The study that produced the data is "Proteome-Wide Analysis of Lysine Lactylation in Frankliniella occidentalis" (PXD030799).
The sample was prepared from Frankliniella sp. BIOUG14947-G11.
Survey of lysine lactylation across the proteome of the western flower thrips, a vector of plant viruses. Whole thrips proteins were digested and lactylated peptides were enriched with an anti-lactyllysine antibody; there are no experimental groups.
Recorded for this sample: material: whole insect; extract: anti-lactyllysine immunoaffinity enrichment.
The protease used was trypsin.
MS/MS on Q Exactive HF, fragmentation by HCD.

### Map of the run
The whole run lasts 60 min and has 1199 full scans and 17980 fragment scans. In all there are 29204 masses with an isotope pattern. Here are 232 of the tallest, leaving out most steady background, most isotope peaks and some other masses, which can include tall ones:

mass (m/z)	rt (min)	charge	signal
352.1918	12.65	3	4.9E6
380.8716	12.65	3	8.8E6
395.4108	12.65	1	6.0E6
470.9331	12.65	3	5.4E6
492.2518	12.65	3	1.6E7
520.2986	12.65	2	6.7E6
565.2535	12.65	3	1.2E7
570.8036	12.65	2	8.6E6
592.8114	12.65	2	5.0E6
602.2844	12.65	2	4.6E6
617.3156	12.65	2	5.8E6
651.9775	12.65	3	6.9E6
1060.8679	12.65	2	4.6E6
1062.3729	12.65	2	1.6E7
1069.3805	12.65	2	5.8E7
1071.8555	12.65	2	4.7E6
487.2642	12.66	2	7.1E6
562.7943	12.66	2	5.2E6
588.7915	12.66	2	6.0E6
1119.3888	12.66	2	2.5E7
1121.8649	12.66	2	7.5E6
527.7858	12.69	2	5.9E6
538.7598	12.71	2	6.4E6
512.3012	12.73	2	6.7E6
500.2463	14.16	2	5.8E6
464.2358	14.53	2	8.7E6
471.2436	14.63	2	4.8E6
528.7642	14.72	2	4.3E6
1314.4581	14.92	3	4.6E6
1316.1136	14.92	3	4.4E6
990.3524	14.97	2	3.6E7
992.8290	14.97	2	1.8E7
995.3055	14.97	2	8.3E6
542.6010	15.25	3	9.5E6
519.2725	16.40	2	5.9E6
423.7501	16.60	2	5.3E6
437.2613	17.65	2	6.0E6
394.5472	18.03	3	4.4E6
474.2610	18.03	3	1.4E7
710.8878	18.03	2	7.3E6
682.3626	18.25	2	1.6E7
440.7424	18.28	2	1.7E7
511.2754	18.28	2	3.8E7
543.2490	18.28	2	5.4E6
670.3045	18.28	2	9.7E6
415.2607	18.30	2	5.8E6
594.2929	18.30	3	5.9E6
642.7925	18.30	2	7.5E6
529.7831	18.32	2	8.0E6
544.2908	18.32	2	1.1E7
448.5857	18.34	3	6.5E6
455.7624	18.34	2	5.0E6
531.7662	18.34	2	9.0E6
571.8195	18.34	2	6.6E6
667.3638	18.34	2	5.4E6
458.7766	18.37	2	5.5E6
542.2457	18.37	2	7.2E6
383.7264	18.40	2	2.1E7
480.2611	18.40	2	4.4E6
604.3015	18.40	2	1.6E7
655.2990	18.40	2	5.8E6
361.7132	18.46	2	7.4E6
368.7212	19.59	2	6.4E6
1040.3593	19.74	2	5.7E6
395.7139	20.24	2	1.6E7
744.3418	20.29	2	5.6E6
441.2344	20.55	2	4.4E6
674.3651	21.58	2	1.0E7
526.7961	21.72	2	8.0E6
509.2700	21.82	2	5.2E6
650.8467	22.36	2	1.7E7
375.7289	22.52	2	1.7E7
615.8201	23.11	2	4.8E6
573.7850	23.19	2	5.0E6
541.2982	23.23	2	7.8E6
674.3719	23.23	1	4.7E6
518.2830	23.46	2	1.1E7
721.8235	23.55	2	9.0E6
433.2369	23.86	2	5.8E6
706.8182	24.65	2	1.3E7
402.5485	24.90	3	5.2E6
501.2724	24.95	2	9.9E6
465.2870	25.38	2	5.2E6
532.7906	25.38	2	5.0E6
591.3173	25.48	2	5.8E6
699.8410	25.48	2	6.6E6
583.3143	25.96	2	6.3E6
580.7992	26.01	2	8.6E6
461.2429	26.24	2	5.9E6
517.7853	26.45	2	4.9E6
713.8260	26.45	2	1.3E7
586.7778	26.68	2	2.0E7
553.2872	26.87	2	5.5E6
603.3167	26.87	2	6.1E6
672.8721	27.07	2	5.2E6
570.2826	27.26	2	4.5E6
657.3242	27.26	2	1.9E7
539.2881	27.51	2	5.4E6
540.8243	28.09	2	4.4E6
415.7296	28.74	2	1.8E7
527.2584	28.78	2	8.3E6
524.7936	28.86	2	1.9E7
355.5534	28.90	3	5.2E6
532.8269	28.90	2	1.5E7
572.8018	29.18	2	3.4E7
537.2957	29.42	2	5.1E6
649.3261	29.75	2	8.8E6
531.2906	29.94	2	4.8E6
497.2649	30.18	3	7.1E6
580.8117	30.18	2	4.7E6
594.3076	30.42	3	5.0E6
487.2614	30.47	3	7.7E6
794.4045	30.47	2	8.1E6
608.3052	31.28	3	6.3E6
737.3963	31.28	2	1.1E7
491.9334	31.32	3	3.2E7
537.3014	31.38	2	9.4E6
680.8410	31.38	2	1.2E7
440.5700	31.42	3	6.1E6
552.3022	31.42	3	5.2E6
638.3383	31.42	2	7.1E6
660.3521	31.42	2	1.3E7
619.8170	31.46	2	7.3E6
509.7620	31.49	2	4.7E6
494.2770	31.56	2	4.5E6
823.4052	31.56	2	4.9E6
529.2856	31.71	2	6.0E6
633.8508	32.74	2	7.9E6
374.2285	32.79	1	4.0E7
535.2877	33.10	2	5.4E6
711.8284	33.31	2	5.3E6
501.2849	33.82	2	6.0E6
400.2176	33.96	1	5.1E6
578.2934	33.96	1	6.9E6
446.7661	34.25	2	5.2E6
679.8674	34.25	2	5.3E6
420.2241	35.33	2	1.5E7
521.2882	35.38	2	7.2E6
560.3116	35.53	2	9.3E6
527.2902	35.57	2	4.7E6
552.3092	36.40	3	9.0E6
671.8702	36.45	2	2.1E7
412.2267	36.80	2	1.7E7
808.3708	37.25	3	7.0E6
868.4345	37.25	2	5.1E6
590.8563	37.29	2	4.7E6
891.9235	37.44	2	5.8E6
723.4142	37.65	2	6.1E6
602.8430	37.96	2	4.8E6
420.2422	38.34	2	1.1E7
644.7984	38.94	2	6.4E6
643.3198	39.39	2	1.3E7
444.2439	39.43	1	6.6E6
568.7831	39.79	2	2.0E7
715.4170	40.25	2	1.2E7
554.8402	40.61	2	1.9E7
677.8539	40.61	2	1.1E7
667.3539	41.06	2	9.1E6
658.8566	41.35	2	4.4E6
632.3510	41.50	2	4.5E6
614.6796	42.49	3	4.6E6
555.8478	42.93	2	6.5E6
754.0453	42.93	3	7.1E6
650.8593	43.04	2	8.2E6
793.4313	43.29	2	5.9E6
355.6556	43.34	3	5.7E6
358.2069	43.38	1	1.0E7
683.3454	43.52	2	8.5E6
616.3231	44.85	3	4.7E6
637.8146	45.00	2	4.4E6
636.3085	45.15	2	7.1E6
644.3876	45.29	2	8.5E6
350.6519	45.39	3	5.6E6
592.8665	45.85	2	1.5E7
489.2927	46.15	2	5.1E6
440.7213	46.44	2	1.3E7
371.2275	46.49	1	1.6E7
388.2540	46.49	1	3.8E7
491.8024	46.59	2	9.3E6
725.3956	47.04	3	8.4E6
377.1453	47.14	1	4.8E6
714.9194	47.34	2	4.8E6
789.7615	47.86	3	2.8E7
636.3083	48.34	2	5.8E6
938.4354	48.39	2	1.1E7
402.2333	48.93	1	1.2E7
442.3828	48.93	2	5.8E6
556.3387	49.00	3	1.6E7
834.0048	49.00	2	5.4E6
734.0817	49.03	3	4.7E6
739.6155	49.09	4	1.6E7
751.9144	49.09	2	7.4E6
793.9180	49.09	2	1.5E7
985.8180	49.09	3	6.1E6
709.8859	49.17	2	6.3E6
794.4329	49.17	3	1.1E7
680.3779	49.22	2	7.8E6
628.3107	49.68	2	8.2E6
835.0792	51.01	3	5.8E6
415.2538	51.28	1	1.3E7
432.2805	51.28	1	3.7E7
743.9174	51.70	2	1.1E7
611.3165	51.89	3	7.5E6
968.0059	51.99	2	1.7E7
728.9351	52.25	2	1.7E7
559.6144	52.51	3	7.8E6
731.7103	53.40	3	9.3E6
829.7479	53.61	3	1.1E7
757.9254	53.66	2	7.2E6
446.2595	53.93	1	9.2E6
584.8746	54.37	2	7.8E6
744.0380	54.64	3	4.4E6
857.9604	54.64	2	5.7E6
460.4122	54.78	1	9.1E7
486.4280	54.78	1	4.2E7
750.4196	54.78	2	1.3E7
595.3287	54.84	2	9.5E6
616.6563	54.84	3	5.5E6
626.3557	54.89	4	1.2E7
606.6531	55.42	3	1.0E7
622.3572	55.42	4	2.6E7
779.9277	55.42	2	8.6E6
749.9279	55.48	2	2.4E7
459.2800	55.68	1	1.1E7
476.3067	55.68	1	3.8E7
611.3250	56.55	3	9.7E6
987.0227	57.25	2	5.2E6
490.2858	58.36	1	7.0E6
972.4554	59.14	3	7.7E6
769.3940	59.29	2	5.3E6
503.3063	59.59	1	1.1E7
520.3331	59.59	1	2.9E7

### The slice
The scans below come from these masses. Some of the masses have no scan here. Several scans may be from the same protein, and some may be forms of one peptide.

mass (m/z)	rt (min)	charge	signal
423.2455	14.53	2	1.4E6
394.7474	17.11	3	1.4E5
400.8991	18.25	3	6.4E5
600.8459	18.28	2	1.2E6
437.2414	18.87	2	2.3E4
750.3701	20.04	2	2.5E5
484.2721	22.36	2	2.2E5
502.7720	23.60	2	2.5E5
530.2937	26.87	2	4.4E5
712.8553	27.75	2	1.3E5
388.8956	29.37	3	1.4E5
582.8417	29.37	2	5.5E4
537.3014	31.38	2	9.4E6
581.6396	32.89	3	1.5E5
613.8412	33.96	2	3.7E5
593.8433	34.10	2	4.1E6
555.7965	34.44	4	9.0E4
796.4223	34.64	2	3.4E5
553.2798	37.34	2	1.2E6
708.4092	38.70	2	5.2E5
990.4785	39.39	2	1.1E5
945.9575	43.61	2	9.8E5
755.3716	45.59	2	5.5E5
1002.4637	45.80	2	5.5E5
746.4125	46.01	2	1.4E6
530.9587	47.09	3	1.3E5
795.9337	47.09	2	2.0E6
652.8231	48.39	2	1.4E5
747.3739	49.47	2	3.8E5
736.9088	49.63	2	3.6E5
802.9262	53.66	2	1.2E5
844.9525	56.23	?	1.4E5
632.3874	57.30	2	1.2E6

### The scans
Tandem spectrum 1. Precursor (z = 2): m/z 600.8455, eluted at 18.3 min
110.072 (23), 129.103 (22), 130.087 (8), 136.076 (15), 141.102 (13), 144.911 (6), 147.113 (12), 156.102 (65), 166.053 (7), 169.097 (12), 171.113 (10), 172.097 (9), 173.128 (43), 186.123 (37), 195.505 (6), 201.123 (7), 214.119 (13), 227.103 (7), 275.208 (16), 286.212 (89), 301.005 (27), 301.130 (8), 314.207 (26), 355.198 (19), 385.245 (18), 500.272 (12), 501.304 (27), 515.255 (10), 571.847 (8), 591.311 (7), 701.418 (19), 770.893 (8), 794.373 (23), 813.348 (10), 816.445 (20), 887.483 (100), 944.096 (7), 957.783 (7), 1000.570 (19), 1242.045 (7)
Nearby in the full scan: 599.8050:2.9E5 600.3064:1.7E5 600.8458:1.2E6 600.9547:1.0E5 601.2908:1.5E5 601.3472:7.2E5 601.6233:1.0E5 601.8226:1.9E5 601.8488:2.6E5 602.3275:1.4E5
Peak annotations:
y1 +K: 147.113
y2 +K: 275.208
y4 +PE: 501.304
y6 +VT: 701.418
y7 +D: 816.445
y8 +A: 887.483
y9 +L: 1000.570
b2 +K(lac)L: 314.207
b3 +A: 385.245
b4 +D: 500.272
y1-18: 129.103
y1-17: 130.087
a1: 173.128
a2: 286.212
int(VT): 201.123
int(PE): 227.103
int(PEK): 355.198
Potential peptides: {"K(lac)LADVTPEKK": 0.90}
From: Calcium-transporting ATPase (LOC113212421, A0A6J1T0Z0, Frankliniella occidentalis)

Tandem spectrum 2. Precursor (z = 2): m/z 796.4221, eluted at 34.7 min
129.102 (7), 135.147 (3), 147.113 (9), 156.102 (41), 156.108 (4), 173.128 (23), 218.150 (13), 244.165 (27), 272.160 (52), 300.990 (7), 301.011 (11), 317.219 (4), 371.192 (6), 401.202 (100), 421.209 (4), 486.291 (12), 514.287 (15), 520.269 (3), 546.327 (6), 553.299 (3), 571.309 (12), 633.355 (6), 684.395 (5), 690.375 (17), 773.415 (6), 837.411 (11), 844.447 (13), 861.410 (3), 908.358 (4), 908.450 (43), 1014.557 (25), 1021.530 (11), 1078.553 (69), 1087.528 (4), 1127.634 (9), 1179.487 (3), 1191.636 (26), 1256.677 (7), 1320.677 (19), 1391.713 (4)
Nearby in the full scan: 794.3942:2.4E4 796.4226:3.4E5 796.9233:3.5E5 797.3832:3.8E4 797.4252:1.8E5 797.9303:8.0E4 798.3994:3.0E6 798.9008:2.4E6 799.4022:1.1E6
Peak annotations:
y1 +K: 147.113
y2 +A: 218.150
y3 +V: 317.219
y6 +GTA: 546.327
y7 +S: 633.355
y8 +G: 690.375
y9 +M(ox): 837.411
y10 +A: 908.450
y11 +I: 1021.530
y12 +G: 1078.553
y13 +I: 1191.636
y14 +E: 1320.677
y15 +A: 1391.713
b2 +K(lac)A: 272.160
b3 +E: 401.202
b4 +I: 514.287
b5 +G: 571.309
b6 +I: 684.395
y1-18: 129.102
y9-64: 773.415
y10-64: 844.447
y12-64: 1014.557
y13-64: 1127.634
y14-64: 1256.677
b5-18: 553.299
a1: 173.128
a2: 244.165
a4: 486.291
int(AEIG): 371.192
Potential peptides: {"K(lac)AEIGIAM(ox)GSGTAVAK": 0.90}
From: Calcium-transporting ATPase (LOC113212421, A0A6J1T0Z0, Frankliniella occidentalis)

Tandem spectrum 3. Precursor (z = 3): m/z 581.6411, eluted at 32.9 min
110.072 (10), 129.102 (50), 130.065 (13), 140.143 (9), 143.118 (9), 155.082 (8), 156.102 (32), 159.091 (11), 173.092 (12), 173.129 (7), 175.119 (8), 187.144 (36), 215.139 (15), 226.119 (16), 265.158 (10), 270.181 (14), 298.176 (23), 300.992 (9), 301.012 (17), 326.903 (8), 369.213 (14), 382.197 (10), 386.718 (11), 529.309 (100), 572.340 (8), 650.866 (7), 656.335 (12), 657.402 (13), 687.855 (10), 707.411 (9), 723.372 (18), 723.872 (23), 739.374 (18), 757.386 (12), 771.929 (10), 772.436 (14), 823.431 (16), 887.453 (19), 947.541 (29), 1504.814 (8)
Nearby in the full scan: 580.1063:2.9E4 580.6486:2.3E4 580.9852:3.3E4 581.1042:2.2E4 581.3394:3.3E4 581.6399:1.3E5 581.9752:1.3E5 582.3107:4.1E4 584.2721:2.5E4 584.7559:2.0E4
Peak annotations:
y1 +R: 175.119
y5: 529.309
y5^2: 265.158
y6 +K: 657.402
y7 +D: 772.436
y7^2: 386.718
y8 +D: 887.453
y12^2: 687.855
y13^2 +A: 723.372
y14^2 +K(lac): 823.431
b2 +PK(lac): 298.176
b3 +A: 369.213
b5 +TW: 656.335
b6 +T: 757.386
b6-18: 739.374
a2: 270.181
int(AT-18): 155.082
int(AT): 173.092
Imm-W: 159.091
y13^2+i: 723.872
Potential peptides: {"PK(lac)ATWTVDDKPVGTR": 0.90}
From: Twitchin isoform X2 (LOC113201767, A0A9C6X3R7, Frankliniella occidentalis)

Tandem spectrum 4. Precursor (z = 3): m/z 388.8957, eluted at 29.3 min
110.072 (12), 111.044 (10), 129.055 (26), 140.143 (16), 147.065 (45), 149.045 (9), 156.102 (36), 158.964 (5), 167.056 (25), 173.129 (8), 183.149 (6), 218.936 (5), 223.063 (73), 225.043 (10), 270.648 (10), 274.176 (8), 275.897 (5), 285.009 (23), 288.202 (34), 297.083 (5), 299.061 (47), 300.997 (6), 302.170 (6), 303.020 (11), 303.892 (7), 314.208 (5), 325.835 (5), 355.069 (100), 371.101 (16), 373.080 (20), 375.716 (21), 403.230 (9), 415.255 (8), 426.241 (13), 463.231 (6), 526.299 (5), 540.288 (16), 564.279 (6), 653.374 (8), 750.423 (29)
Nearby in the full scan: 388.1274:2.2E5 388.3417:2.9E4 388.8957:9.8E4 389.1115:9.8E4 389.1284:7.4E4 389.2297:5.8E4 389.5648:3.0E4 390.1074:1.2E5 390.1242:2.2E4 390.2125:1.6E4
Peak annotations:
y2 +IR: 288.202
y3 +D: 403.230
y4 +H: 540.288
y4^2: 270.648
y5 +L: 653.374
y6 +P: 750.423
y6^2: 375.716
y7^2 +T: 426.241
y8^2 +K(lac): 526.299
b2 +IK(lac): 314.208
b3 +T: 415.255
int(PLHD): 463.231
Imm-H: 110.072
Potential peptides: {"IK(lac)TPLHDIR": 0.90}
From: Twitchin isoform X2 (LOC113201767, A0A9C6X3R7, Frankliniella occidentalis)

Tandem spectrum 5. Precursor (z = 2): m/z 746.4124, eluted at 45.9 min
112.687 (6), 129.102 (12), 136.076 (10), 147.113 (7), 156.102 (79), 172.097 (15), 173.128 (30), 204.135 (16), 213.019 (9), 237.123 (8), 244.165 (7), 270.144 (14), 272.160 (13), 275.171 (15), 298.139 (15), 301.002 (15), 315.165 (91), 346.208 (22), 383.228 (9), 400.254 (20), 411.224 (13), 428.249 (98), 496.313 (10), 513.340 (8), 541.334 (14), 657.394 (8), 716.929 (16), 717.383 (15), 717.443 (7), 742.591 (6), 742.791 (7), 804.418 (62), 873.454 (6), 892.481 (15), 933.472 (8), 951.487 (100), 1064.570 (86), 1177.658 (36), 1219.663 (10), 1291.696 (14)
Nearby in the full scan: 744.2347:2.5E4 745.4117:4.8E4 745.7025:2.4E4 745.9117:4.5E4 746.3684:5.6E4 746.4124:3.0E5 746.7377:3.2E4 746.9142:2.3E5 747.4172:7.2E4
Peak annotations:
y1 +K: 147.113
y2 +G: 204.135
y3 +A: 275.171
y4 +A: 346.208
y8: 717.383
y9 +S: 804.418
y10 +F: 951.487
y11 +L: 1064.570
y12 +I: 1177.658
y13 +N: 1291.696
b2 +K(lac)N: 315.165
b3 +I: 428.249
b4 +L: 541.334
y1-18: 129.102
y10-18: 933.472
b2-17: 298.139
b3-17: 411.224
a1: 173.128
a3: 400.254
a4: 513.340
Potential peptides: {"K(lac)NILFSGTNVAAGK": 0.90}
From: Calcium-transporting ATPase (LOC113212421, A0A6J1T0Z0, Frankliniella occidentalis)

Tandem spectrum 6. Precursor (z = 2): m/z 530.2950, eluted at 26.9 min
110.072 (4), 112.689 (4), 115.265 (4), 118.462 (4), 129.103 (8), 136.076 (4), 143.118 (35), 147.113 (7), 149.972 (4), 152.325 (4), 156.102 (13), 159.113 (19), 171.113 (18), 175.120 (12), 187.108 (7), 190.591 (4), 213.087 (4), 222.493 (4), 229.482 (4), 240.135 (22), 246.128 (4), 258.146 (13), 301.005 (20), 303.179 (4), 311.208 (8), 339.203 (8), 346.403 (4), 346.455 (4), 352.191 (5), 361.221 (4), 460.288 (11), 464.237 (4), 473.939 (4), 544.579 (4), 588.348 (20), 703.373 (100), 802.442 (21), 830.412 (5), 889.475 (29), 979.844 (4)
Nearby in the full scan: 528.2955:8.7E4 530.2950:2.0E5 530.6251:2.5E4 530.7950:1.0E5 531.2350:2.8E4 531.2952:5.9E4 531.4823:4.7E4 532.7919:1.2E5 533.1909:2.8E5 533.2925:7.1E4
Peak annotations:
y1 +R: 175.120
y2 +K(cm): 361.221
y3 +V: 460.288
y4 +Q: 588.348
y5 +D: 703.373
y5^2: 352.191
y6 +V: 802.442
y7 +S: 889.475
b2 +GL: 171.113
b3 +S: 258.146
b3-18: 240.135
b4-18: 339.203
a2: 143.118
int(SV-28): 159.113
int(SV): 187.108
Potential peptides: {"GLSVDQVK(cm)R": 0.75}
From: Calcium-transporting ATPase (LOC113212421, A0A6J1T0Z0, Frankliniella occidentalis), if the peptide is right

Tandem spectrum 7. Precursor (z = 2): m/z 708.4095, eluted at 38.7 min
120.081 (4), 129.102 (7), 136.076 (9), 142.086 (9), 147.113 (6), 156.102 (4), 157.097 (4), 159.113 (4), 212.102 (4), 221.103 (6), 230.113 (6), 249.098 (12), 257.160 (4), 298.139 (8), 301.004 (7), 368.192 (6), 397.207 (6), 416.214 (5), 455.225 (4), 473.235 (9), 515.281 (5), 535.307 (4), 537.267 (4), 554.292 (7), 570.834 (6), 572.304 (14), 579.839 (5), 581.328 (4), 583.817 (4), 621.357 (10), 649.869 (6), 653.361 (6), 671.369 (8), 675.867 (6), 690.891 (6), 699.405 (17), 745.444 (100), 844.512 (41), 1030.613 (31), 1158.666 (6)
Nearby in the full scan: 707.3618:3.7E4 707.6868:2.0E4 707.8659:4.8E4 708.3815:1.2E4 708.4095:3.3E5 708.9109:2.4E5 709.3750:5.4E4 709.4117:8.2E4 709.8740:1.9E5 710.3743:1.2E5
Peak annotations:
y1 +K: 147.113
y5: 535.307
y7 +PL: 745.444
y8 +V: 844.512
y9 +K(cm): 1030.613
y10 +Q: 1158.666
y10^2: 579.839
b2 +VG: 157.097
b5 +TQK(cm): 572.304
b6 +V: 671.369
y10-18^2: 570.834
y11-18^2: 621.357
y12-18^2: 649.869
b4-18: 368.192
b5-18: 554.292
b6-18: 653.361
a2: 129.102
precursor-18^2: 699.405
int(TQ-18): 212.102
int(TQ): 230.113
int(TQK(cm)): 416.214
int(GTQK(cm)): 473.235
int(TQK(cm)V): 515.281
Potential peptides: {"VGTQK(cm)VPLTSSLK": 0.75}
From: Calcium-transporting ATPase (LOC113212421, A0A6J1T0Z0, Frankliniella occidentalis), if the peptide is right

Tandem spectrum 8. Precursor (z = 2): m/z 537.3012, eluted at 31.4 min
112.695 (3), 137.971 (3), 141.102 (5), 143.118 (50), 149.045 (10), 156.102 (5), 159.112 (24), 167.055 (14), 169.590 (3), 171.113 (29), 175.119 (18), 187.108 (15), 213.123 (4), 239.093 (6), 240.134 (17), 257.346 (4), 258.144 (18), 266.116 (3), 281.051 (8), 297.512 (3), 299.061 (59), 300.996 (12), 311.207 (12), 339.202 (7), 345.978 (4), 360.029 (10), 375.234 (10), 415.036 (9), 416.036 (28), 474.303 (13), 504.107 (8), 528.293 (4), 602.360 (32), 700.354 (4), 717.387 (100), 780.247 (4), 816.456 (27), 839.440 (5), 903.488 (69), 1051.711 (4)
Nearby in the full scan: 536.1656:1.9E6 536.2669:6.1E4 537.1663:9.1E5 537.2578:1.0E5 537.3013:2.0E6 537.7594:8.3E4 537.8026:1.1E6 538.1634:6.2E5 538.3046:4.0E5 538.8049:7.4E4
Peak annotations:
y1 +R: 175.119
y2 +K(lac): 375.234
y3 +V: 474.303
y4 +Q: 602.360
y5 +D: 717.387
y6 +V: 816.456
y7 +S: 903.488
b2 +GL: 171.113
b3 +S: 258.144
y5-17: 700.354
b3-18: 240.134
b4-18: 339.202
a2: 143.118
precursor-18^2: 528.293
int(SV-28): 159.112
int(SV): 187.108
Potential peptides: {"GLSVDQVK(lac)R": 0.90}
From: Calcium-transporting ATPase (LOC113212421, A0A6J1T0Z0, Frankliniella occidentalis)

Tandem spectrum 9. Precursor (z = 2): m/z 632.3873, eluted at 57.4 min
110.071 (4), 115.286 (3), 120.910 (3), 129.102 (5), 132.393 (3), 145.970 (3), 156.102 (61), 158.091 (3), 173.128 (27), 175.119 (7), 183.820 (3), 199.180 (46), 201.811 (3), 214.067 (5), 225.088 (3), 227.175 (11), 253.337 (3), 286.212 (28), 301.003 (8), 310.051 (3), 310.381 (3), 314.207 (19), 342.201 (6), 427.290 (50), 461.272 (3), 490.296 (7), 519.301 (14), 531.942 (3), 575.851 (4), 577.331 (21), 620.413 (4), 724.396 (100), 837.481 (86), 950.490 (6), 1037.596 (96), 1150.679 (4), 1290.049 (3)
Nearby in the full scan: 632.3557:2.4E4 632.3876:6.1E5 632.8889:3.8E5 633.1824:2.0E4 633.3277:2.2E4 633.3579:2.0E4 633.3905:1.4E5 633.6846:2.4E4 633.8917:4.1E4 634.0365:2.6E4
Peak annotations:
y1 +R: 175.119
y4 +TTL: 490.296
y5 +S: 577.331
y6 +F: 724.396
y7 +I: 837.481
y8 +K(lac): 1037.596
y8^2: 519.301
y9 +I: 1150.679
b2 +II: 227.175
b3 +K(lac): 427.290
y1-17: 158.091
a2: 199.180
int(IK(lac)-28): 286.212
int(IK(lac)): 314.207
int(K(lac)IF): 461.272
Potential peptides: {"IIK(lac)IFSTTLR": 0.90}
From: Calcium-transporting ATPase (LOC113212421, A0A6J1T0Z0, Frankliniella occidentalis)

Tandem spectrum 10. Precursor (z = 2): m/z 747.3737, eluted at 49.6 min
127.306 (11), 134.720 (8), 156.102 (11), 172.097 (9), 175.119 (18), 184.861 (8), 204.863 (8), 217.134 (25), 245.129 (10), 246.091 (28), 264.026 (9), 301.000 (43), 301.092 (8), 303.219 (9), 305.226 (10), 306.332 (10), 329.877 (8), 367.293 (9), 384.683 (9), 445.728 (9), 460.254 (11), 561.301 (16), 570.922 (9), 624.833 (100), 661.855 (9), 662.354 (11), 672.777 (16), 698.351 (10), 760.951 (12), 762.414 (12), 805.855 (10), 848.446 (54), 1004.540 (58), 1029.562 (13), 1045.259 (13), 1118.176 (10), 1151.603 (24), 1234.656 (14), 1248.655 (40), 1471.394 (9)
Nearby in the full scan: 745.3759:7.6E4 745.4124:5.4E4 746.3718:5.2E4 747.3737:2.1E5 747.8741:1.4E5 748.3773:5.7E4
Peak annotations:
y1 +R: 175.119
y4 +GLD: 460.254
y5 +T: 561.301
y7 +SK(lac): 848.446
y9 +GV: 1004.540
y10 +F: 1151.603
y11 +P: 1248.655
y11^2: 624.833
b2 +MN: 246.091
int(PF-28): 217.134
int(PF): 245.129
Potential peptides: {"MNPFGVSK(lac)TGLDR": 0.90}
From: Calcium-transporting ATPase (LOC113212421, A0A6J1T0Z0, Frankliniella occidentalis)

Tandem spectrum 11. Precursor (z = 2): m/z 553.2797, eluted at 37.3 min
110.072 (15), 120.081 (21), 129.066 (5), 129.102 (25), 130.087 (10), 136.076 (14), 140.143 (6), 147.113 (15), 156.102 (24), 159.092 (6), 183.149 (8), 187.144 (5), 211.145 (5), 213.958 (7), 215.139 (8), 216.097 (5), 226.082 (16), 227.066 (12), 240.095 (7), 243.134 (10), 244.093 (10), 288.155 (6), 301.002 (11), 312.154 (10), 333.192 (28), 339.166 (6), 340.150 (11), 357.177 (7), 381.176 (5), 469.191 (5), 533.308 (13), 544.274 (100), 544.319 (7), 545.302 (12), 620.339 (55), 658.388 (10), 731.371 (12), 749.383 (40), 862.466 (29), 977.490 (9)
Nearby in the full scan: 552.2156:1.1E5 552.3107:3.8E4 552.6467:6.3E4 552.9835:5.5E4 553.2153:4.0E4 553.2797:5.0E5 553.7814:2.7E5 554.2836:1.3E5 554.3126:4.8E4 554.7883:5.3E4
Peak annotations:
y1 +K: 147.113
y2 +W: 333.192
y3 +K(lac): 533.308
y4 +S: 620.339
y5 +E: 749.383
y6 +L: 862.466
y7 +D: 977.490
b2 +QD: 244.093
b3 +L: 357.177
y1-18: 129.102
y1-17: 130.087
y5-18: 731.371
b2-18: 226.082
b2-17: 227.066
b3-18: 339.166
b3-17: 340.150
b4-17: 469.191
a2: 216.097
precursor-18^2: 544.274
int(LE-28): 215.139
int(LE): 243.134
int(SK(lac)): 288.155
Imm-W: 159.092
Potential peptides: {"QDLESK(lac)WK": 0.90}
From: Calcium-transporting ATPase (LOC113212421, A0A6J1T0Z0, Frankliniella occidentalis)

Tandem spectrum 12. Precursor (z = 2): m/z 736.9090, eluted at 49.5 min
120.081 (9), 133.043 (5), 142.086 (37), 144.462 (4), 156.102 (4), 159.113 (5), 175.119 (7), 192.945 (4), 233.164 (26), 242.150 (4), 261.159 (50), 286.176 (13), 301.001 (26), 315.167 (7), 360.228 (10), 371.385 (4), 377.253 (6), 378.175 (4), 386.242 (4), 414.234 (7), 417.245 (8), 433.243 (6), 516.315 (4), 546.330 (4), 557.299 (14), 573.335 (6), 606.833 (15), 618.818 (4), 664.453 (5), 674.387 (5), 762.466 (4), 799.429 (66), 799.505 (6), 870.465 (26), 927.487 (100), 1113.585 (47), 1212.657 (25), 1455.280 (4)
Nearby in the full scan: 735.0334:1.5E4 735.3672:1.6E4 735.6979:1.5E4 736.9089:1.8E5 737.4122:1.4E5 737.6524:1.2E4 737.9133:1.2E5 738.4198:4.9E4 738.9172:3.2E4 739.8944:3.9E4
Peak annotations:
y1 +R: 175.119
y3 +LE: 417.245
y4 +V: 516.315
y5 +G: 573.335
y7 +PE: 799.429
y8 +A: 870.465
y9 +G: 927.487
y10 +K(cm): 1113.585
y10^2: 557.299
y11 +V: 1212.657
y11^2: 606.833
b2 +LF: 261.159
b3 +V: 360.228
b4 +K(cm): 546.330
b6 +GA: 674.387
a2: 233.164
int(VK(cm)): 286.176
int(K(cm)GA): 315.167
int(VK(cm)GA): 414.234
int(FVK(cm)): 433.243
Imm-F: 120.081
Potential peptides: {"LFVK(cm)GAPEGVLER": 0.75}
From: Calcium-transporting ATPase (LOC113212421, A0A6J1T0Z0, Frankliniella occidentalis), if the peptide is right

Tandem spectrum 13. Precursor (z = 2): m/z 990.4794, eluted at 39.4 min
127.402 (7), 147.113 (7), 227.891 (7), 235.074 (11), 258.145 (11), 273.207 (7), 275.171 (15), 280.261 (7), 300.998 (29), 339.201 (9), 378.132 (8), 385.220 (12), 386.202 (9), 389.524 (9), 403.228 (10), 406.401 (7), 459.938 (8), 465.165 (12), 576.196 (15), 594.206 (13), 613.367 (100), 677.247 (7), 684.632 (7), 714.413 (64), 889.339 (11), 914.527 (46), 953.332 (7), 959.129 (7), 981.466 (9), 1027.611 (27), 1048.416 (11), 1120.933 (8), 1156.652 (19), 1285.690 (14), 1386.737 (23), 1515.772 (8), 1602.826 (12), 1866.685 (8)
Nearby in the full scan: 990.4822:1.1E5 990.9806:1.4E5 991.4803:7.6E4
Peak annotations:
y1 +K: 147.113
y2 +Q: 275.171
y3 +Q: 403.228
y5 +PL: 613.367
y6 +T: 714.413
y7 +K(lac): 914.527
y8 +I: 1027.611
y9 +E: 1156.652
y10 +E: 1285.690
y11 +T: 1386.737
y12 +E: 1515.772
y13 +S: 1602.826
b3 +TEM(ox): 378.132
b4 +S: 465.165
b5 +E: 594.206
b8 +TEE: 953.332
y2-17: 258.145
y3-18: 385.220
y3-17: 386.202
b5-18: 576.196
b6-18: 677.247
b8-64: 889.339
b9-18: 1048.416
precursor-18^2: 981.466
int(M(ox)S): 235.074
int(PLQ): 339.201
Potential peptides: {"TEM(ox)SETEEIK(lac)TPLQQK": 0.90}
From: Calcium-transporting ATPase (LOC113212421, A0A6J1T0Z0, Frankliniella occidentalis)

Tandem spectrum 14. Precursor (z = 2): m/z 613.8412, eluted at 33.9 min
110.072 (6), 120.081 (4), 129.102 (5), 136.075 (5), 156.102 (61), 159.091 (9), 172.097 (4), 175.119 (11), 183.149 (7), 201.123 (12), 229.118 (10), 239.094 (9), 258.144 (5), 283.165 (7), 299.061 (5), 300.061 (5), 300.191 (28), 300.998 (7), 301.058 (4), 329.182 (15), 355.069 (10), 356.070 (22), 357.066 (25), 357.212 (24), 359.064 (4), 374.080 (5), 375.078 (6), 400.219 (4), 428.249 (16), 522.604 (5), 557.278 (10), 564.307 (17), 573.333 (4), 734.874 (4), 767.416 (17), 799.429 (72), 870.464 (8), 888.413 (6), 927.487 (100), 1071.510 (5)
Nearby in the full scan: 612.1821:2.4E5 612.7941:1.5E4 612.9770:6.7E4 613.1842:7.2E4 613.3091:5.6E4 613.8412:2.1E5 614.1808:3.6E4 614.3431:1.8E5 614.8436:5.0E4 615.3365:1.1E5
Peak annotations:
y1 +R: 175.119
y5: 573.333
y7 +PE: 799.429
y7^2: 400.219
y8 +A: 870.464
y9 +G: 927.487
y10^2 +K(lac): 564.307
b2 +VK(lac): 300.191
b3 +G: 357.212
b4 +A: 428.249
b2-17: 283.165
int(K(lac)G): 258.144
int(K(lac)GA): 329.182
Potential peptides: {"VK(lac)GAPEGVLER": 0.90}
From: Calcium-transporting ATPase (LOC113212421, A0A6J1T0Z0, Frankliniella occidentalis)

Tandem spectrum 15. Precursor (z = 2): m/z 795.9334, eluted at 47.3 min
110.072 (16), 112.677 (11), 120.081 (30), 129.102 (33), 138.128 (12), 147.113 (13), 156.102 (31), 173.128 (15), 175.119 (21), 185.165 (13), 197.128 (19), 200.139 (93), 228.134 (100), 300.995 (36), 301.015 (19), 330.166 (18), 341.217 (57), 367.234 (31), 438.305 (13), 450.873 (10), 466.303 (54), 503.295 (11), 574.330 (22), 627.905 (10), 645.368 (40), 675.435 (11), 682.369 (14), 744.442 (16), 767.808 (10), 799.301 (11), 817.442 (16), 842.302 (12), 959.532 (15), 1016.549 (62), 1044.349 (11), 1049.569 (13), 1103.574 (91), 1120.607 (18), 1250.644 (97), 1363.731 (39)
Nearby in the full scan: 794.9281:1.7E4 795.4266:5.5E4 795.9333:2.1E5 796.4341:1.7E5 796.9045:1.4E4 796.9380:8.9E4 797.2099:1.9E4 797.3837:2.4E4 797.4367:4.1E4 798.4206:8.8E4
Peak annotations:
y1 +R: 175.119
y4 +GK(lac)A: 503.295
y5 +A: 574.330
y6 +A: 645.368
y7 +V: 744.442
y9 +TN: 959.532
y10 +G: 1016.549
y11 +S: 1103.574
y12 +F: 1250.644
y13 +L: 1363.731
y13^2: 682.369
b2 +NI: 228.134
b3 +L: 341.217
a2: 200.139
Imm-F: 120.081
Potential peptides: {"NILFSGTNVAAGK(lac)AR": 0.85}
From: Calcium-transporting ATPase (LOC113212421, A0A6J1T0Z0, Frankliniella occidentalis)

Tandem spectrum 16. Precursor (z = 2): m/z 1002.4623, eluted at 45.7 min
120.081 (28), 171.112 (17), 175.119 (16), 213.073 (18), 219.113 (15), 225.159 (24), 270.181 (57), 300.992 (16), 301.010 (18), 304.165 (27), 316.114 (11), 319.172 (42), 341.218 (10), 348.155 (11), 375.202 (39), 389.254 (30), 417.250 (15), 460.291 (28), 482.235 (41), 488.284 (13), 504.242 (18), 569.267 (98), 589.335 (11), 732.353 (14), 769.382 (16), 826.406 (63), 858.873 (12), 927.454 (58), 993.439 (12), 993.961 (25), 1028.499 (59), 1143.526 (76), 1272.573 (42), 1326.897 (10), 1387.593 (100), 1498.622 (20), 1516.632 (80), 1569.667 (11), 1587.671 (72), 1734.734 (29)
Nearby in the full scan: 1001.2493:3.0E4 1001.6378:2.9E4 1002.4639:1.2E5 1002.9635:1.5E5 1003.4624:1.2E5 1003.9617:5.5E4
Peak annotations:
y1 +R: 175.119
y3 +SG: 319.172
y4 +Y: 482.235
y5 +S: 569.267
y6 +K(lac): 769.382
y7 +G: 826.406
y8 +T: 927.454
y9 +T: 1028.499
y10 +D: 1143.526
y11 +E: 1272.573
y12 +D: 1387.593
y13 +E: 1516.632
y14 +A: 1587.671
y15 +F: 1734.734
b2 +IG: 171.112
b3 +V: 270.181
b4 +F: 417.250
b5 +A: 488.284
b7 +ED: 732.353
y13-18: 1498.622
y14-18: 1569.667
y15-18^2: 858.873
a4: 389.254
a5: 460.291
int(FA): 219.113
int(GVF): 304.165
int(AED): 316.114
int(FAE): 348.155
int(GVFA): 375.202
Imm-F: 120.081
Potential peptides: {"IGVFAEDEDTTGK(lac)SYSGR": 0.90}
From: Calcium-transporting ATPase (LOC113212421, A0A6J1T0Z0, Frankliniella occidentalis)

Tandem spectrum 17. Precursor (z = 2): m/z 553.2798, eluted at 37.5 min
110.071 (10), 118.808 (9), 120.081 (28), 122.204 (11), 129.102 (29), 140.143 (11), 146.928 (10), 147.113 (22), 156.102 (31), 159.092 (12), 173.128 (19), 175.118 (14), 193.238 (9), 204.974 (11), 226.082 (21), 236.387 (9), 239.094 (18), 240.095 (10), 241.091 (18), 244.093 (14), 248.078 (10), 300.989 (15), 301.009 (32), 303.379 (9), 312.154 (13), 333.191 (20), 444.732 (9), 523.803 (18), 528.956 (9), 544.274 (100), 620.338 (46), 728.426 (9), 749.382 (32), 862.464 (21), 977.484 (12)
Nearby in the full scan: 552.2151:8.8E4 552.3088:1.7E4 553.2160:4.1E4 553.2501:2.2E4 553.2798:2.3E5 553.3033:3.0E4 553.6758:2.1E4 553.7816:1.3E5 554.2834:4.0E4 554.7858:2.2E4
The same precursor as scan 11 and at about the same time. Recurring here: that scan's b2, y1, y2, y4, y5, y6 and y7.
Peak annotations:
y1 +K: 147.113
y2 +W: 333.191
y4 +SK(lac): 620.338
y5 +E: 749.382
y6 +L: 862.464
y7 +D: 977.484
b2 +QD: 244.093
y1-18: 129.102
b2-18: 226.082
precursor-18^2: 544.274
Imm-W: 159.092
Potential peptides: {"QDLESK(lac)WK": 0.90}
From: Calcium-transporting ATPase (LOC113212421, A0A6J1T0Z0, Frankliniella occidentalis)

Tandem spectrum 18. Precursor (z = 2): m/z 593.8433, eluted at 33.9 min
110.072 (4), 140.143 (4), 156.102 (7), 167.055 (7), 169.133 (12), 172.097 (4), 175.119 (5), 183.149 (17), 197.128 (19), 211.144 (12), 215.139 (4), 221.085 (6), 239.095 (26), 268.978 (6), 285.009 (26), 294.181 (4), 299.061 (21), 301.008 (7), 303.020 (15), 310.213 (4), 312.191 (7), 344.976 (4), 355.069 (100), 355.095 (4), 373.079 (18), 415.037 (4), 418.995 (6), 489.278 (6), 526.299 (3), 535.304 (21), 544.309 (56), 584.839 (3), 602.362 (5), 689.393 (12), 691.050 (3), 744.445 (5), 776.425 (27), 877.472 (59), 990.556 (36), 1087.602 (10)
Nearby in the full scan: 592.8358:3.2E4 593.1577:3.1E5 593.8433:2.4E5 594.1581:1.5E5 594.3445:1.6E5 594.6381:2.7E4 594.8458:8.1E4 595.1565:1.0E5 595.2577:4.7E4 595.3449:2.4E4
Peak annotations:
y1 +R: 175.119
y3 +K(lac)N: 489.278
y4 +L: 602.362
y5 +S: 689.393
y6 +S: 776.425
y7 +T: 877.472
y8 +L: 990.556
y9 +P: 1087.602
y9^2: 544.309
b2 +VP: 197.128
b3 +L: 310.213
y9-18^2: 535.304
a2: 169.133
precursor-18^2: 584.839
int(PL-28): 183.149
int(PL): 211.144
int(LT): 215.139
int(PLT-18): 294.181
int(PLT): 312.191
Potential peptides: {"VPLTSSLK(lac)NR": 0.90}
From: Calcium-transporting ATPase (LOC113212421, A0A6J1T0Z0, Frankliniella occidentalis)

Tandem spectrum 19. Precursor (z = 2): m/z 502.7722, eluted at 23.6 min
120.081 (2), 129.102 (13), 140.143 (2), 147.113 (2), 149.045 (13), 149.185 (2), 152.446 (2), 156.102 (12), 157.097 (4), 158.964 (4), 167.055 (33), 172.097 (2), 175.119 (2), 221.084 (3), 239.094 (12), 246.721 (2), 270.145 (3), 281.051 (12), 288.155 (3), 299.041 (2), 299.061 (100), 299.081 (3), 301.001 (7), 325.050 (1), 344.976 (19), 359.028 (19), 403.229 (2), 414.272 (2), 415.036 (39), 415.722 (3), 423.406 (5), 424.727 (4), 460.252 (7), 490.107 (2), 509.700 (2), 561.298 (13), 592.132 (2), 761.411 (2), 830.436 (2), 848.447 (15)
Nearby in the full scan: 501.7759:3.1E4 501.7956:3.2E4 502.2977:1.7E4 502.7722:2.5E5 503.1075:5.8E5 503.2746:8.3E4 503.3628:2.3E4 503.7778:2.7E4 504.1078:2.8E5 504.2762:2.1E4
Compared with scan 10, the neutral mass is about 489.20 Da lighter. Recurring here: that scan's y1, y4, y5 and y7.
Peak annotations:
y1 +R: 175.119
y3 +LD: 403.229
y4 +G: 460.252
y5 +T: 561.298
y6 +K(lac): 761.411
y7 +S: 848.447
y7^2: 424.727
b2 +GV: 157.097
a2: 129.102
Potential peptides: {"GVSK(lac)TGLDR": 0.90}
From: Calcium-transporting ATPase (LOC113212421, A0A6J1T0Z0, Frankliniella occidentalis)

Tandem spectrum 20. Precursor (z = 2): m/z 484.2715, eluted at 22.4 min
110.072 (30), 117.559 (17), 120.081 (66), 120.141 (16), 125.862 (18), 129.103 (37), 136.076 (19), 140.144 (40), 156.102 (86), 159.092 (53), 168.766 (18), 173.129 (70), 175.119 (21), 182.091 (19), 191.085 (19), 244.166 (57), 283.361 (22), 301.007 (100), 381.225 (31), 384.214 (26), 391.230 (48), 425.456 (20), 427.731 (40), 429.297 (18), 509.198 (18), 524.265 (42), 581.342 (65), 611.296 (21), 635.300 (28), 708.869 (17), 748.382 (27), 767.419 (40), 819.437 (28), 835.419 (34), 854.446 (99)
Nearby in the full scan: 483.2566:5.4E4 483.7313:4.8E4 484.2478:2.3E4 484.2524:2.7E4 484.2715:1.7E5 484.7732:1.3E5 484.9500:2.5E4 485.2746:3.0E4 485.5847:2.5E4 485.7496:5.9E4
Peak annotations:
y2 +PK: 244.166
y3 +H: 381.225
y4 +K(lac): 581.342
y5 +W: 767.419
y5^2: 384.214
y6 +S: 854.446
y6^2: 427.731
y1-18: 129.103
a2: 173.129
int(WK(lac)H): 524.265
int(SWK(lac)H): 611.296
Imm-H: 110.072
Imm-W: 159.092
Potential peptides: {"LSWK(lac)HPK": 0.75}
From: Twitchin isoform X2 (LOC113201767, A0A9C6X3R7, Frankliniella occidentalis), if the peptide is right

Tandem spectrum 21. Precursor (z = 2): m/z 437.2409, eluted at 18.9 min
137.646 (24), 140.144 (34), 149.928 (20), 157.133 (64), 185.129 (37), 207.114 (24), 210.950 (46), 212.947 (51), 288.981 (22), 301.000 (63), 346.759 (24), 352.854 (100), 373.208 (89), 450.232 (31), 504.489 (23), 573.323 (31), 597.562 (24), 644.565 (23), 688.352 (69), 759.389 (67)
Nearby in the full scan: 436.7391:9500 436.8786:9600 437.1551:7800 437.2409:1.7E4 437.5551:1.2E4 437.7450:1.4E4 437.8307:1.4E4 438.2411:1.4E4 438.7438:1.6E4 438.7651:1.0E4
Peak annotations:
y3 +PEK: 373.208
y5 +VT: 573.323
y6 +D: 688.352
y7 +A: 759.389
b2 +LA: 185.129
a2: 157.133
Potential peptides: {"LADVTPEK with an M+1 precursor": 0.99}
From: Calcium-transporting ATPase (LOC113212421, A0A6J1T0Z0, Frankliniella occidentalis)

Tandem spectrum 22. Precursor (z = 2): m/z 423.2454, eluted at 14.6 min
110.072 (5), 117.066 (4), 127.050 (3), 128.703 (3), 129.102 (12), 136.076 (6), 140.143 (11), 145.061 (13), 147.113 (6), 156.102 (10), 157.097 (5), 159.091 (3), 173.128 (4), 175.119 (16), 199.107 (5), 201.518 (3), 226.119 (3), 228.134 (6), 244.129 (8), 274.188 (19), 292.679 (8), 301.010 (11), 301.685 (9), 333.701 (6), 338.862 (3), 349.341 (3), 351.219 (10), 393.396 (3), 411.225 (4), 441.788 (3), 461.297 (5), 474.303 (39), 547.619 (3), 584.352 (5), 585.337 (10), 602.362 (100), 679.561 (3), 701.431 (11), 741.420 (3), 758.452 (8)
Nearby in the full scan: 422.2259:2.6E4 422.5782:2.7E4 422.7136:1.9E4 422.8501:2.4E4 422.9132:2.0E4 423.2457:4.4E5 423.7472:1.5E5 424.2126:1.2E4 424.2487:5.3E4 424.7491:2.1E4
Peak annotations:
y1 +R: 175.119
y2 +V: 274.188
y3 +K(lac): 474.303
y4 +Q: 602.362
y4^2: 301.685
y5 +V: 701.431
y5^2: 351.219
y6 +G: 758.452
b2 +SG: 145.061
b3 +V: 244.129
y4-18: 584.352
y4-17: 585.337
y6-17: 741.420
b2-18: 127.050
b3-18: 226.119
a2: 117.066
int(GV-28): 129.102
int(GV): 157.097
int(VQ): 228.134
Potential peptides: {"SGVQK(lac)VR": 0.90}
From: Calcium-transporting ATPase (LOC113212421, A0A6J1T0Z0, Frankliniella occidentalis)

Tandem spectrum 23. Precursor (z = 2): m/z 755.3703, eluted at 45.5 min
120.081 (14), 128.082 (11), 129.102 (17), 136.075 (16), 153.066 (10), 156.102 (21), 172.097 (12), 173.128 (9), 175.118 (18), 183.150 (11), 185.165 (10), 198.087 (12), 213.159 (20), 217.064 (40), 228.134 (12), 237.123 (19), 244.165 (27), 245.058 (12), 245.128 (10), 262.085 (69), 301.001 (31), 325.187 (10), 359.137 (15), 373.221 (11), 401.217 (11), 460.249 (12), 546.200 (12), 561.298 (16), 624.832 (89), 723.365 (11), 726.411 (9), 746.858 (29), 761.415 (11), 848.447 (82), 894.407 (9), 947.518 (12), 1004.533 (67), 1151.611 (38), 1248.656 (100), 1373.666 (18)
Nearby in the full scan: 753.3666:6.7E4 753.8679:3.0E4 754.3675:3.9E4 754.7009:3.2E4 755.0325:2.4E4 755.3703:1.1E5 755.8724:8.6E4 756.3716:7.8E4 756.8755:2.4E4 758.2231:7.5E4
Compared with scan 10, the neutral mass is about 15.99 Da heavier. The peaks in common include that scan's y1, y4, y5, y7, y9, y10, y11 and y11^2. Shifted by that mass: scan 10's b2 to 262.085.
Peak annotations:
y1 +R: 175.118
y4 +GLD: 460.249
y5 +T: 561.298
y6 +K(lac): 761.415
y7 +S: 848.447
y8 +V: 947.518
y9 +G: 1004.533
y10 +F: 1151.611
y11 +P: 1248.656
y11^2: 624.832
b2 +M(ox)N: 262.085
b3 +P: 359.137
b2-64: 198.087
b2-17: 245.058
b5-17: 546.200
precursor-17^2: 746.858
int(PF): 245.128
int(PFGV): 401.217
Imm-F: 120.081
Potential peptides: {"M(ox)NPFGVSK(lac)TGLDR": 0.90}
From: Calcium-transporting ATPase (LOC113212421, A0A6J1T0Z0, Frankliniella occidentalis)

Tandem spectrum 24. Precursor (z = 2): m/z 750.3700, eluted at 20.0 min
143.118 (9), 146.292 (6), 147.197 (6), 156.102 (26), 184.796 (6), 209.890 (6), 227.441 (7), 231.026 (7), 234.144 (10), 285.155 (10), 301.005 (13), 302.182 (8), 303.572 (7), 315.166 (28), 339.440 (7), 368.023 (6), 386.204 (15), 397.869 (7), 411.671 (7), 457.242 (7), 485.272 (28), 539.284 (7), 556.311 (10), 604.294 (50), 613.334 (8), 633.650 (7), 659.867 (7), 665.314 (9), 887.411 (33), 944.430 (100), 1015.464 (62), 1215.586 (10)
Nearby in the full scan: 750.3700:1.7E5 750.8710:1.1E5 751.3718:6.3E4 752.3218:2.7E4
Peak annotations:
y2 +SK: 234.144
y6: 604.294
y9 +PGE: 887.411
y10 +G: 944.430
y11 +A: 1015.464
y12 +K(lac): 1215.586
y13^2 +N: 665.314
b3 +AVN: 285.155
b4 +K(lac): 485.272
b5 +A: 556.311
b6 +G: 613.334
b5-17: 539.284
a2: 143.118
int(NK(lac)): 315.166
int(NK(lac)A): 386.204
Potential peptides: {"AVNK(lac)AGPGEPSDASK": 0.90}
From: Twitchin isoform X2 (LOC113201767, A0A9C6X3R7, Frankliniella occidentalis)

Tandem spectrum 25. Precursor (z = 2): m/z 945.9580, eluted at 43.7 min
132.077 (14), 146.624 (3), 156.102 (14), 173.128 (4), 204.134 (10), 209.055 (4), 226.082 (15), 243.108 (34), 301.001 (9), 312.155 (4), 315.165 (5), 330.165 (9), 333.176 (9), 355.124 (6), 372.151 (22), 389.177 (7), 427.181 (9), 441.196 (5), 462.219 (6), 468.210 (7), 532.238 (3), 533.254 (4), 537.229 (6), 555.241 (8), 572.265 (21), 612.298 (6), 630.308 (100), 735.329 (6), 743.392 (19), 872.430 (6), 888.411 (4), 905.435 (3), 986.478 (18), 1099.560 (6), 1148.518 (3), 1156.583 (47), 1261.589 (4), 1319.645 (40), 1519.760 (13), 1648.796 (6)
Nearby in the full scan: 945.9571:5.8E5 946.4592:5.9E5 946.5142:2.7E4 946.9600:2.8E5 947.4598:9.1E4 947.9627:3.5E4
Peak annotations:
y2 +GK: 204.134
y3 +E: 333.176
y4 +E: 462.219
y5 +A: 533.254
y6 +P: 630.308
y7 +L: 743.392
y8 +E: 872.430
y9 +N: 986.478
y10 +L: 1099.560
y11 +G: 1156.583
y12 +Y: 1319.645
y13 +K(lac): 1519.760
y14 +E: 1648.796
b2 +NQ: 243.108
b3 +E: 372.151
b4 +K(lac): 572.265
b5 +Y: 735.329
b7 +GL: 905.435
b9 +NE: 1148.518
y3-18: 315.165
y6-18: 612.298
b2-17: 226.082
b3-17: 355.124
b4-17: 555.241
b7-17: 888.411
int(EK(lac)-18): 312.155
int(EK(lac)): 330.165
int(PAEE): 427.181
Potential peptides: {"NQEK(lac)YGLNELPAEEGK": 0.90}
From: Calcium-transporting ATPase (LOC113212421, A0A6J1T0Z0, Frankliniella occidentalis)

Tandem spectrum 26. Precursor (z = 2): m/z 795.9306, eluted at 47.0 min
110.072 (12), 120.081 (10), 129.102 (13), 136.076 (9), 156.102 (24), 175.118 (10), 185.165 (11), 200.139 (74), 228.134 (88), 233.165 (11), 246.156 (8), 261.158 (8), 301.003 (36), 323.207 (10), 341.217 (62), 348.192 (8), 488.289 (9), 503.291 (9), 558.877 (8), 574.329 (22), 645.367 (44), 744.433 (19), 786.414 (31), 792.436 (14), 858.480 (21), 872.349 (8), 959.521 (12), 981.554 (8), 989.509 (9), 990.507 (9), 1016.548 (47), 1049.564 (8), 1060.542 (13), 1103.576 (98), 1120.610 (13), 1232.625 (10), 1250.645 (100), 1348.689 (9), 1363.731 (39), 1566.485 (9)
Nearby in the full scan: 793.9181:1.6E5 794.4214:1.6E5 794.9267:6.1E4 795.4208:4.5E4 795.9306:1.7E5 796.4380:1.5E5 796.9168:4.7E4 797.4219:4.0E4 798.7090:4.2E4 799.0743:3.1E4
The same precursor as scan 15 and at about the same time. Recurring here: scan 15's y5, y6, y7, y9, y10, y11, y12 and y13.
Peak annotations:
y1 +R: 175.118
y2 +A: 246.156
y4 +GK(lac): 503.291
y5 +A: 574.329
y6 +A: 645.367
y7 +V: 744.433
y8 +N: 858.480
y9 +T: 959.521
y10 +G: 1016.548
y11 +S: 1103.576
y12 +F: 1250.645
y13 +L: 1363.731
b2 +NI: 228.134
b3 +L: 341.217
b4 +F: 488.289
y12-18: 1232.625
b3-18: 323.207
a2: 200.139
int(LF-28): 233.165
int(LF): 261.158
int(LFS): 348.192
Imm-F: 120.081
Potential peptides: {"NILFSGTNVAAGK(lac)AR": 0.90}
From: Calcium-transporting ATPase (LOC113212421, A0A6J1T0Z0, Frankliniella occidentalis)

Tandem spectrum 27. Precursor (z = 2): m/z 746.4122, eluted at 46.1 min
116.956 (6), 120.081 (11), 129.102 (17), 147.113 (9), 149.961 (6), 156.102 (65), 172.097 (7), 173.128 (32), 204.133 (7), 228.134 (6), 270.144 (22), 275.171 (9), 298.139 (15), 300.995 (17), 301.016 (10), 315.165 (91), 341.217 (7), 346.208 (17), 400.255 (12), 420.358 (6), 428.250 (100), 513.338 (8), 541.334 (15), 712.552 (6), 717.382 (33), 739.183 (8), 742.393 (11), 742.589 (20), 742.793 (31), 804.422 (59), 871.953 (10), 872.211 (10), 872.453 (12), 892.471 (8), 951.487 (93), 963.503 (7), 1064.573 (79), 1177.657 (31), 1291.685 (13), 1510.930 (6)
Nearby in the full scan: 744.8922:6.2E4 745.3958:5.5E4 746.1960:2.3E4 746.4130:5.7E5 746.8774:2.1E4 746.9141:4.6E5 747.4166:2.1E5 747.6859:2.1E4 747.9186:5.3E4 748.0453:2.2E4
Same precursor as scan 5 and at about the same time. Recurring here: that scan's y2, y3, y4, y8, y9, y10, y11 and y12.
Peak annotations:
y1 +K: 147.113
y2 +G: 204.133
y3 +A: 275.171
y4 +A: 346.208
y8: 717.382
y9 +S: 804.422
y10 +F: 951.487
y11 +L: 1064.573
y12 +I: 1177.657
b2 +K(lac)N: 315.165
b3 +I: 428.250
b4 +L: 541.334
y1-18: 129.102
b2-17: 298.139
a1: 173.128
a3: 400.255
a4: 513.338
int(NI): 228.134
int(NIL): 341.217
Imm-F: 120.081
Potential peptides: {"K(lac)NILFSGTNVAAGK": 0.90}
From: Calcium-transporting ATPase (LOC113212421, A0A6J1T0Z0, Frankliniella occidentalis)

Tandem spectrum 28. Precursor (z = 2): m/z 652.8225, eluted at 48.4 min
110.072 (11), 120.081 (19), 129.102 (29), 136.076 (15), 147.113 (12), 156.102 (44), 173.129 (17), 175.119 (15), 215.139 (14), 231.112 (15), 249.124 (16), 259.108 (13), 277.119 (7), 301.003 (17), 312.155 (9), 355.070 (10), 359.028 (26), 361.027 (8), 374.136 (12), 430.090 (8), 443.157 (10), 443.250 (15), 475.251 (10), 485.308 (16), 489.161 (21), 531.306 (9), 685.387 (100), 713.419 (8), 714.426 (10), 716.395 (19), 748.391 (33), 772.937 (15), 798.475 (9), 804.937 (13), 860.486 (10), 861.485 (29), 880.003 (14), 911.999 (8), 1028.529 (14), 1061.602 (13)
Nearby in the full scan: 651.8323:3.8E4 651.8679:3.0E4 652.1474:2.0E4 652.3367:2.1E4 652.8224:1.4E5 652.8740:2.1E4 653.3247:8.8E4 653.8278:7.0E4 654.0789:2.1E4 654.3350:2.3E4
Peak annotations:
y1 +K: 147.113
y4 +AEQ: 475.251
y6 +PL: 685.387
y7 +L: 798.475
y9 +DD: 1028.529
b2 +EF: 277.119
y1-18: 129.102
b2-18: 259.108
b3-18: 374.136
b4-18: 489.161
a2: 249.124
Imm-F: 120.081
Potential peptides: {"EFDDLPLAEQK": 0.99}
From: Calcium-transporting ATPase (LOC113212421, A0A6J1T0Z0, Frankliniella occidentalis)

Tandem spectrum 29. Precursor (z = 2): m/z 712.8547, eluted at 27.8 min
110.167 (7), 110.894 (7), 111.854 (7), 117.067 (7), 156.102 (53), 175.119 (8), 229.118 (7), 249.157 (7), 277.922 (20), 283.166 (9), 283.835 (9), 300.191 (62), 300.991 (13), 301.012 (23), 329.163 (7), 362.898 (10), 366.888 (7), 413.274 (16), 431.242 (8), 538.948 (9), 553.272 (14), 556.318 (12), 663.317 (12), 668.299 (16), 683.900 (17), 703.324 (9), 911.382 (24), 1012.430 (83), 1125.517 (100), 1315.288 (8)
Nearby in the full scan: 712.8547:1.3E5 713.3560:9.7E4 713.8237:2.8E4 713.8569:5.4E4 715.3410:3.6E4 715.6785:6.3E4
Peak annotations:
y1 +R: 175.119
y4 +YNT: 553.272
y5 +D: 668.299
y7 +NE: 911.382
y8 +T: 1012.430
y9 +I: 1125.517
y10^2 +K(lac): 663.317
b2 +VK(lac): 300.191
b3 +I: 413.274
b2-17: 283.166
Potential peptides: {"VK(lac)ITNEDYNTR": 0.75}
From: Twitchin isoform X2 (LOC113201767, A0A9C6X3R7, Frankliniella occidentalis), if the peptide is right

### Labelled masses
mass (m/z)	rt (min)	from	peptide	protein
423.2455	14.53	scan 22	SGVQK(lac)VR	Calcium-transporting ATPase (A0A6J1T0Z0)
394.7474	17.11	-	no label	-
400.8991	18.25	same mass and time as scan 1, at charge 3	K(lac)LADVTPEKK	Calcium-transporting ATPase (A0A6J1T0Z0)
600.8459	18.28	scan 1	K(lac)LADVTPEKK	Calcium-transporting ATPase (A0A6J1T0Z0)
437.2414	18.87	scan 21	LADVTPEK with an M+1 precursor	Calcium-transporting ATPase (A0A6J1T0Z0)
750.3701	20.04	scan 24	AVNK(lac)AGPGEPSDASK	Twitchin isoform X2 (A0A9C6X3R7)
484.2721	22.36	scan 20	LSWK(lac)HPK (uncertain)	Twitchin isoform X2 (A0A9C6X3R7), if the peptide is right
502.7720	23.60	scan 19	GVSK(lac)TGLDR	Calcium-transporting ATPase (A0A6J1T0Z0)
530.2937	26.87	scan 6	GLSVDQVK(cm)R (uncertain)	Calcium-transporting ATPase (A0A6J1T0Z0), if the peptide is right
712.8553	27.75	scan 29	VK(lac)ITNEDYNTR (uncertain)	Twitchin isoform X2 (A0A9C6X3R7), if the peptide is right
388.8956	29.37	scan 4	IK(lac)TPLHDIR	Twitchin isoform X2 (A0A9C6X3R7)
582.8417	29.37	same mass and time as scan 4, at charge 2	IK(lac)TPLHDIR	Twitchin isoform X2 (A0A9C6X3R7)
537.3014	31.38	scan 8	GLSVDQVK(lac)R	Calcium-transporting ATPase (A0A6J1T0Z0)
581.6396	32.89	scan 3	PK(lac)ATWTVDDKPVGTR	Twitchin isoform X2 (A0A9C6X3R7)
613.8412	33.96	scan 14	VK(lac)GAPEGVLER	Calcium-transporting ATPase (A0A6J1T0Z0)
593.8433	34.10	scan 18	VPLTSSLK(lac)NR	Calcium-transporting ATPase (A0A6J1T0Z0)
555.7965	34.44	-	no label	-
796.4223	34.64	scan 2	K(lac)AEIGIAM(ox)GSGTAVAK	Calcium-transporting ATPase (A0A6J1T0Z0)
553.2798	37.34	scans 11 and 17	QDLESK(lac)WK	Calcium-transporting ATPase (A0A6J1T0Z0)
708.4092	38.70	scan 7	VGTQK(cm)VPLTSSLK (uncertain)	Calcium-transporting ATPase (A0A6J1T0Z0), if the peptide is right
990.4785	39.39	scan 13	TEM(ox)SETEEIK(lac)TPLQQK	Calcium-transporting ATPase (A0A6J1T0Z0)
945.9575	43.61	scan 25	NQEK(lac)YGLNELPAEEGK	Calcium-transporting ATPase (A0A6J1T0Z0)
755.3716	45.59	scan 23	M(ox)NPFGVSK(lac)TGLDR	Calcium-transporting ATPase (A0A6J1T0Z0)
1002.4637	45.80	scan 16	IGVFAEDEDTTGK(lac)SYSGR	Calcium-transporting ATPase (A0A6J1T0Z0)
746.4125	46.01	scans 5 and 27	K(lac)NILFSGTNVAAGK	Calcium-transporting ATPase (A0A6J1T0Z0)
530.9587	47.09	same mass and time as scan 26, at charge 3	NILFSGTNVAAGK(lac)AR	Calcium-transporting ATPase (A0A6J1T0Z0)
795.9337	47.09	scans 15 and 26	NILFSGTNVAAGK(lac)AR	Calcium-transporting ATPase (A0A6J1T0Z0)
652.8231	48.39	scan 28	EFDDLPLAEQK	Calcium-transporting ATPase (A0A6J1T0Z0)
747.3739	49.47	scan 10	MNPFGVSK(lac)TGLDR	Calcium-transporting ATPase (A0A6J1T0Z0)
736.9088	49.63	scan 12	LFVK(cm)GAPEGVLER (uncertain)	Calcium-transporting ATPase (A0A6J1T0Z0), if the peptide is right
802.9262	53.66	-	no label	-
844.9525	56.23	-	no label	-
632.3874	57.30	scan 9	IIK(lac)IFSTTLR	Calcium-transporting ATPase (A0A6J1T0Z0)

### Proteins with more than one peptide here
- Scans 1, 2, 5, 8, 9, 10, 11, 13, 14, 15, 16, 17, 18, 19, 21, 22, 23, 25, 26, 27 and 28: 17 peptides of Calcium-transporting ATPase (LOC113212421, A0A6J1T0Z0, Frankliniella occidentalis). These scans cover residues 23-47, 135-141, 165-174, 205-220, 237-252, 452-464, 473-480, 514-524, 535-544, 639-667, 713-728 and 990-999 of its 1001 residues. Scans 6, 7 and 12 may belong here too.
- Scans 3, 4 and 24: 3 peptides of Twitchin isoform X2 (LOC113201767, A0A9C6X3R7, Frankliniella occidentalis). These scans cover residues 5327-5341, 5676-5690 and 5941-5949 of its 6065 residues. Scans 20 and 29 may belong here too.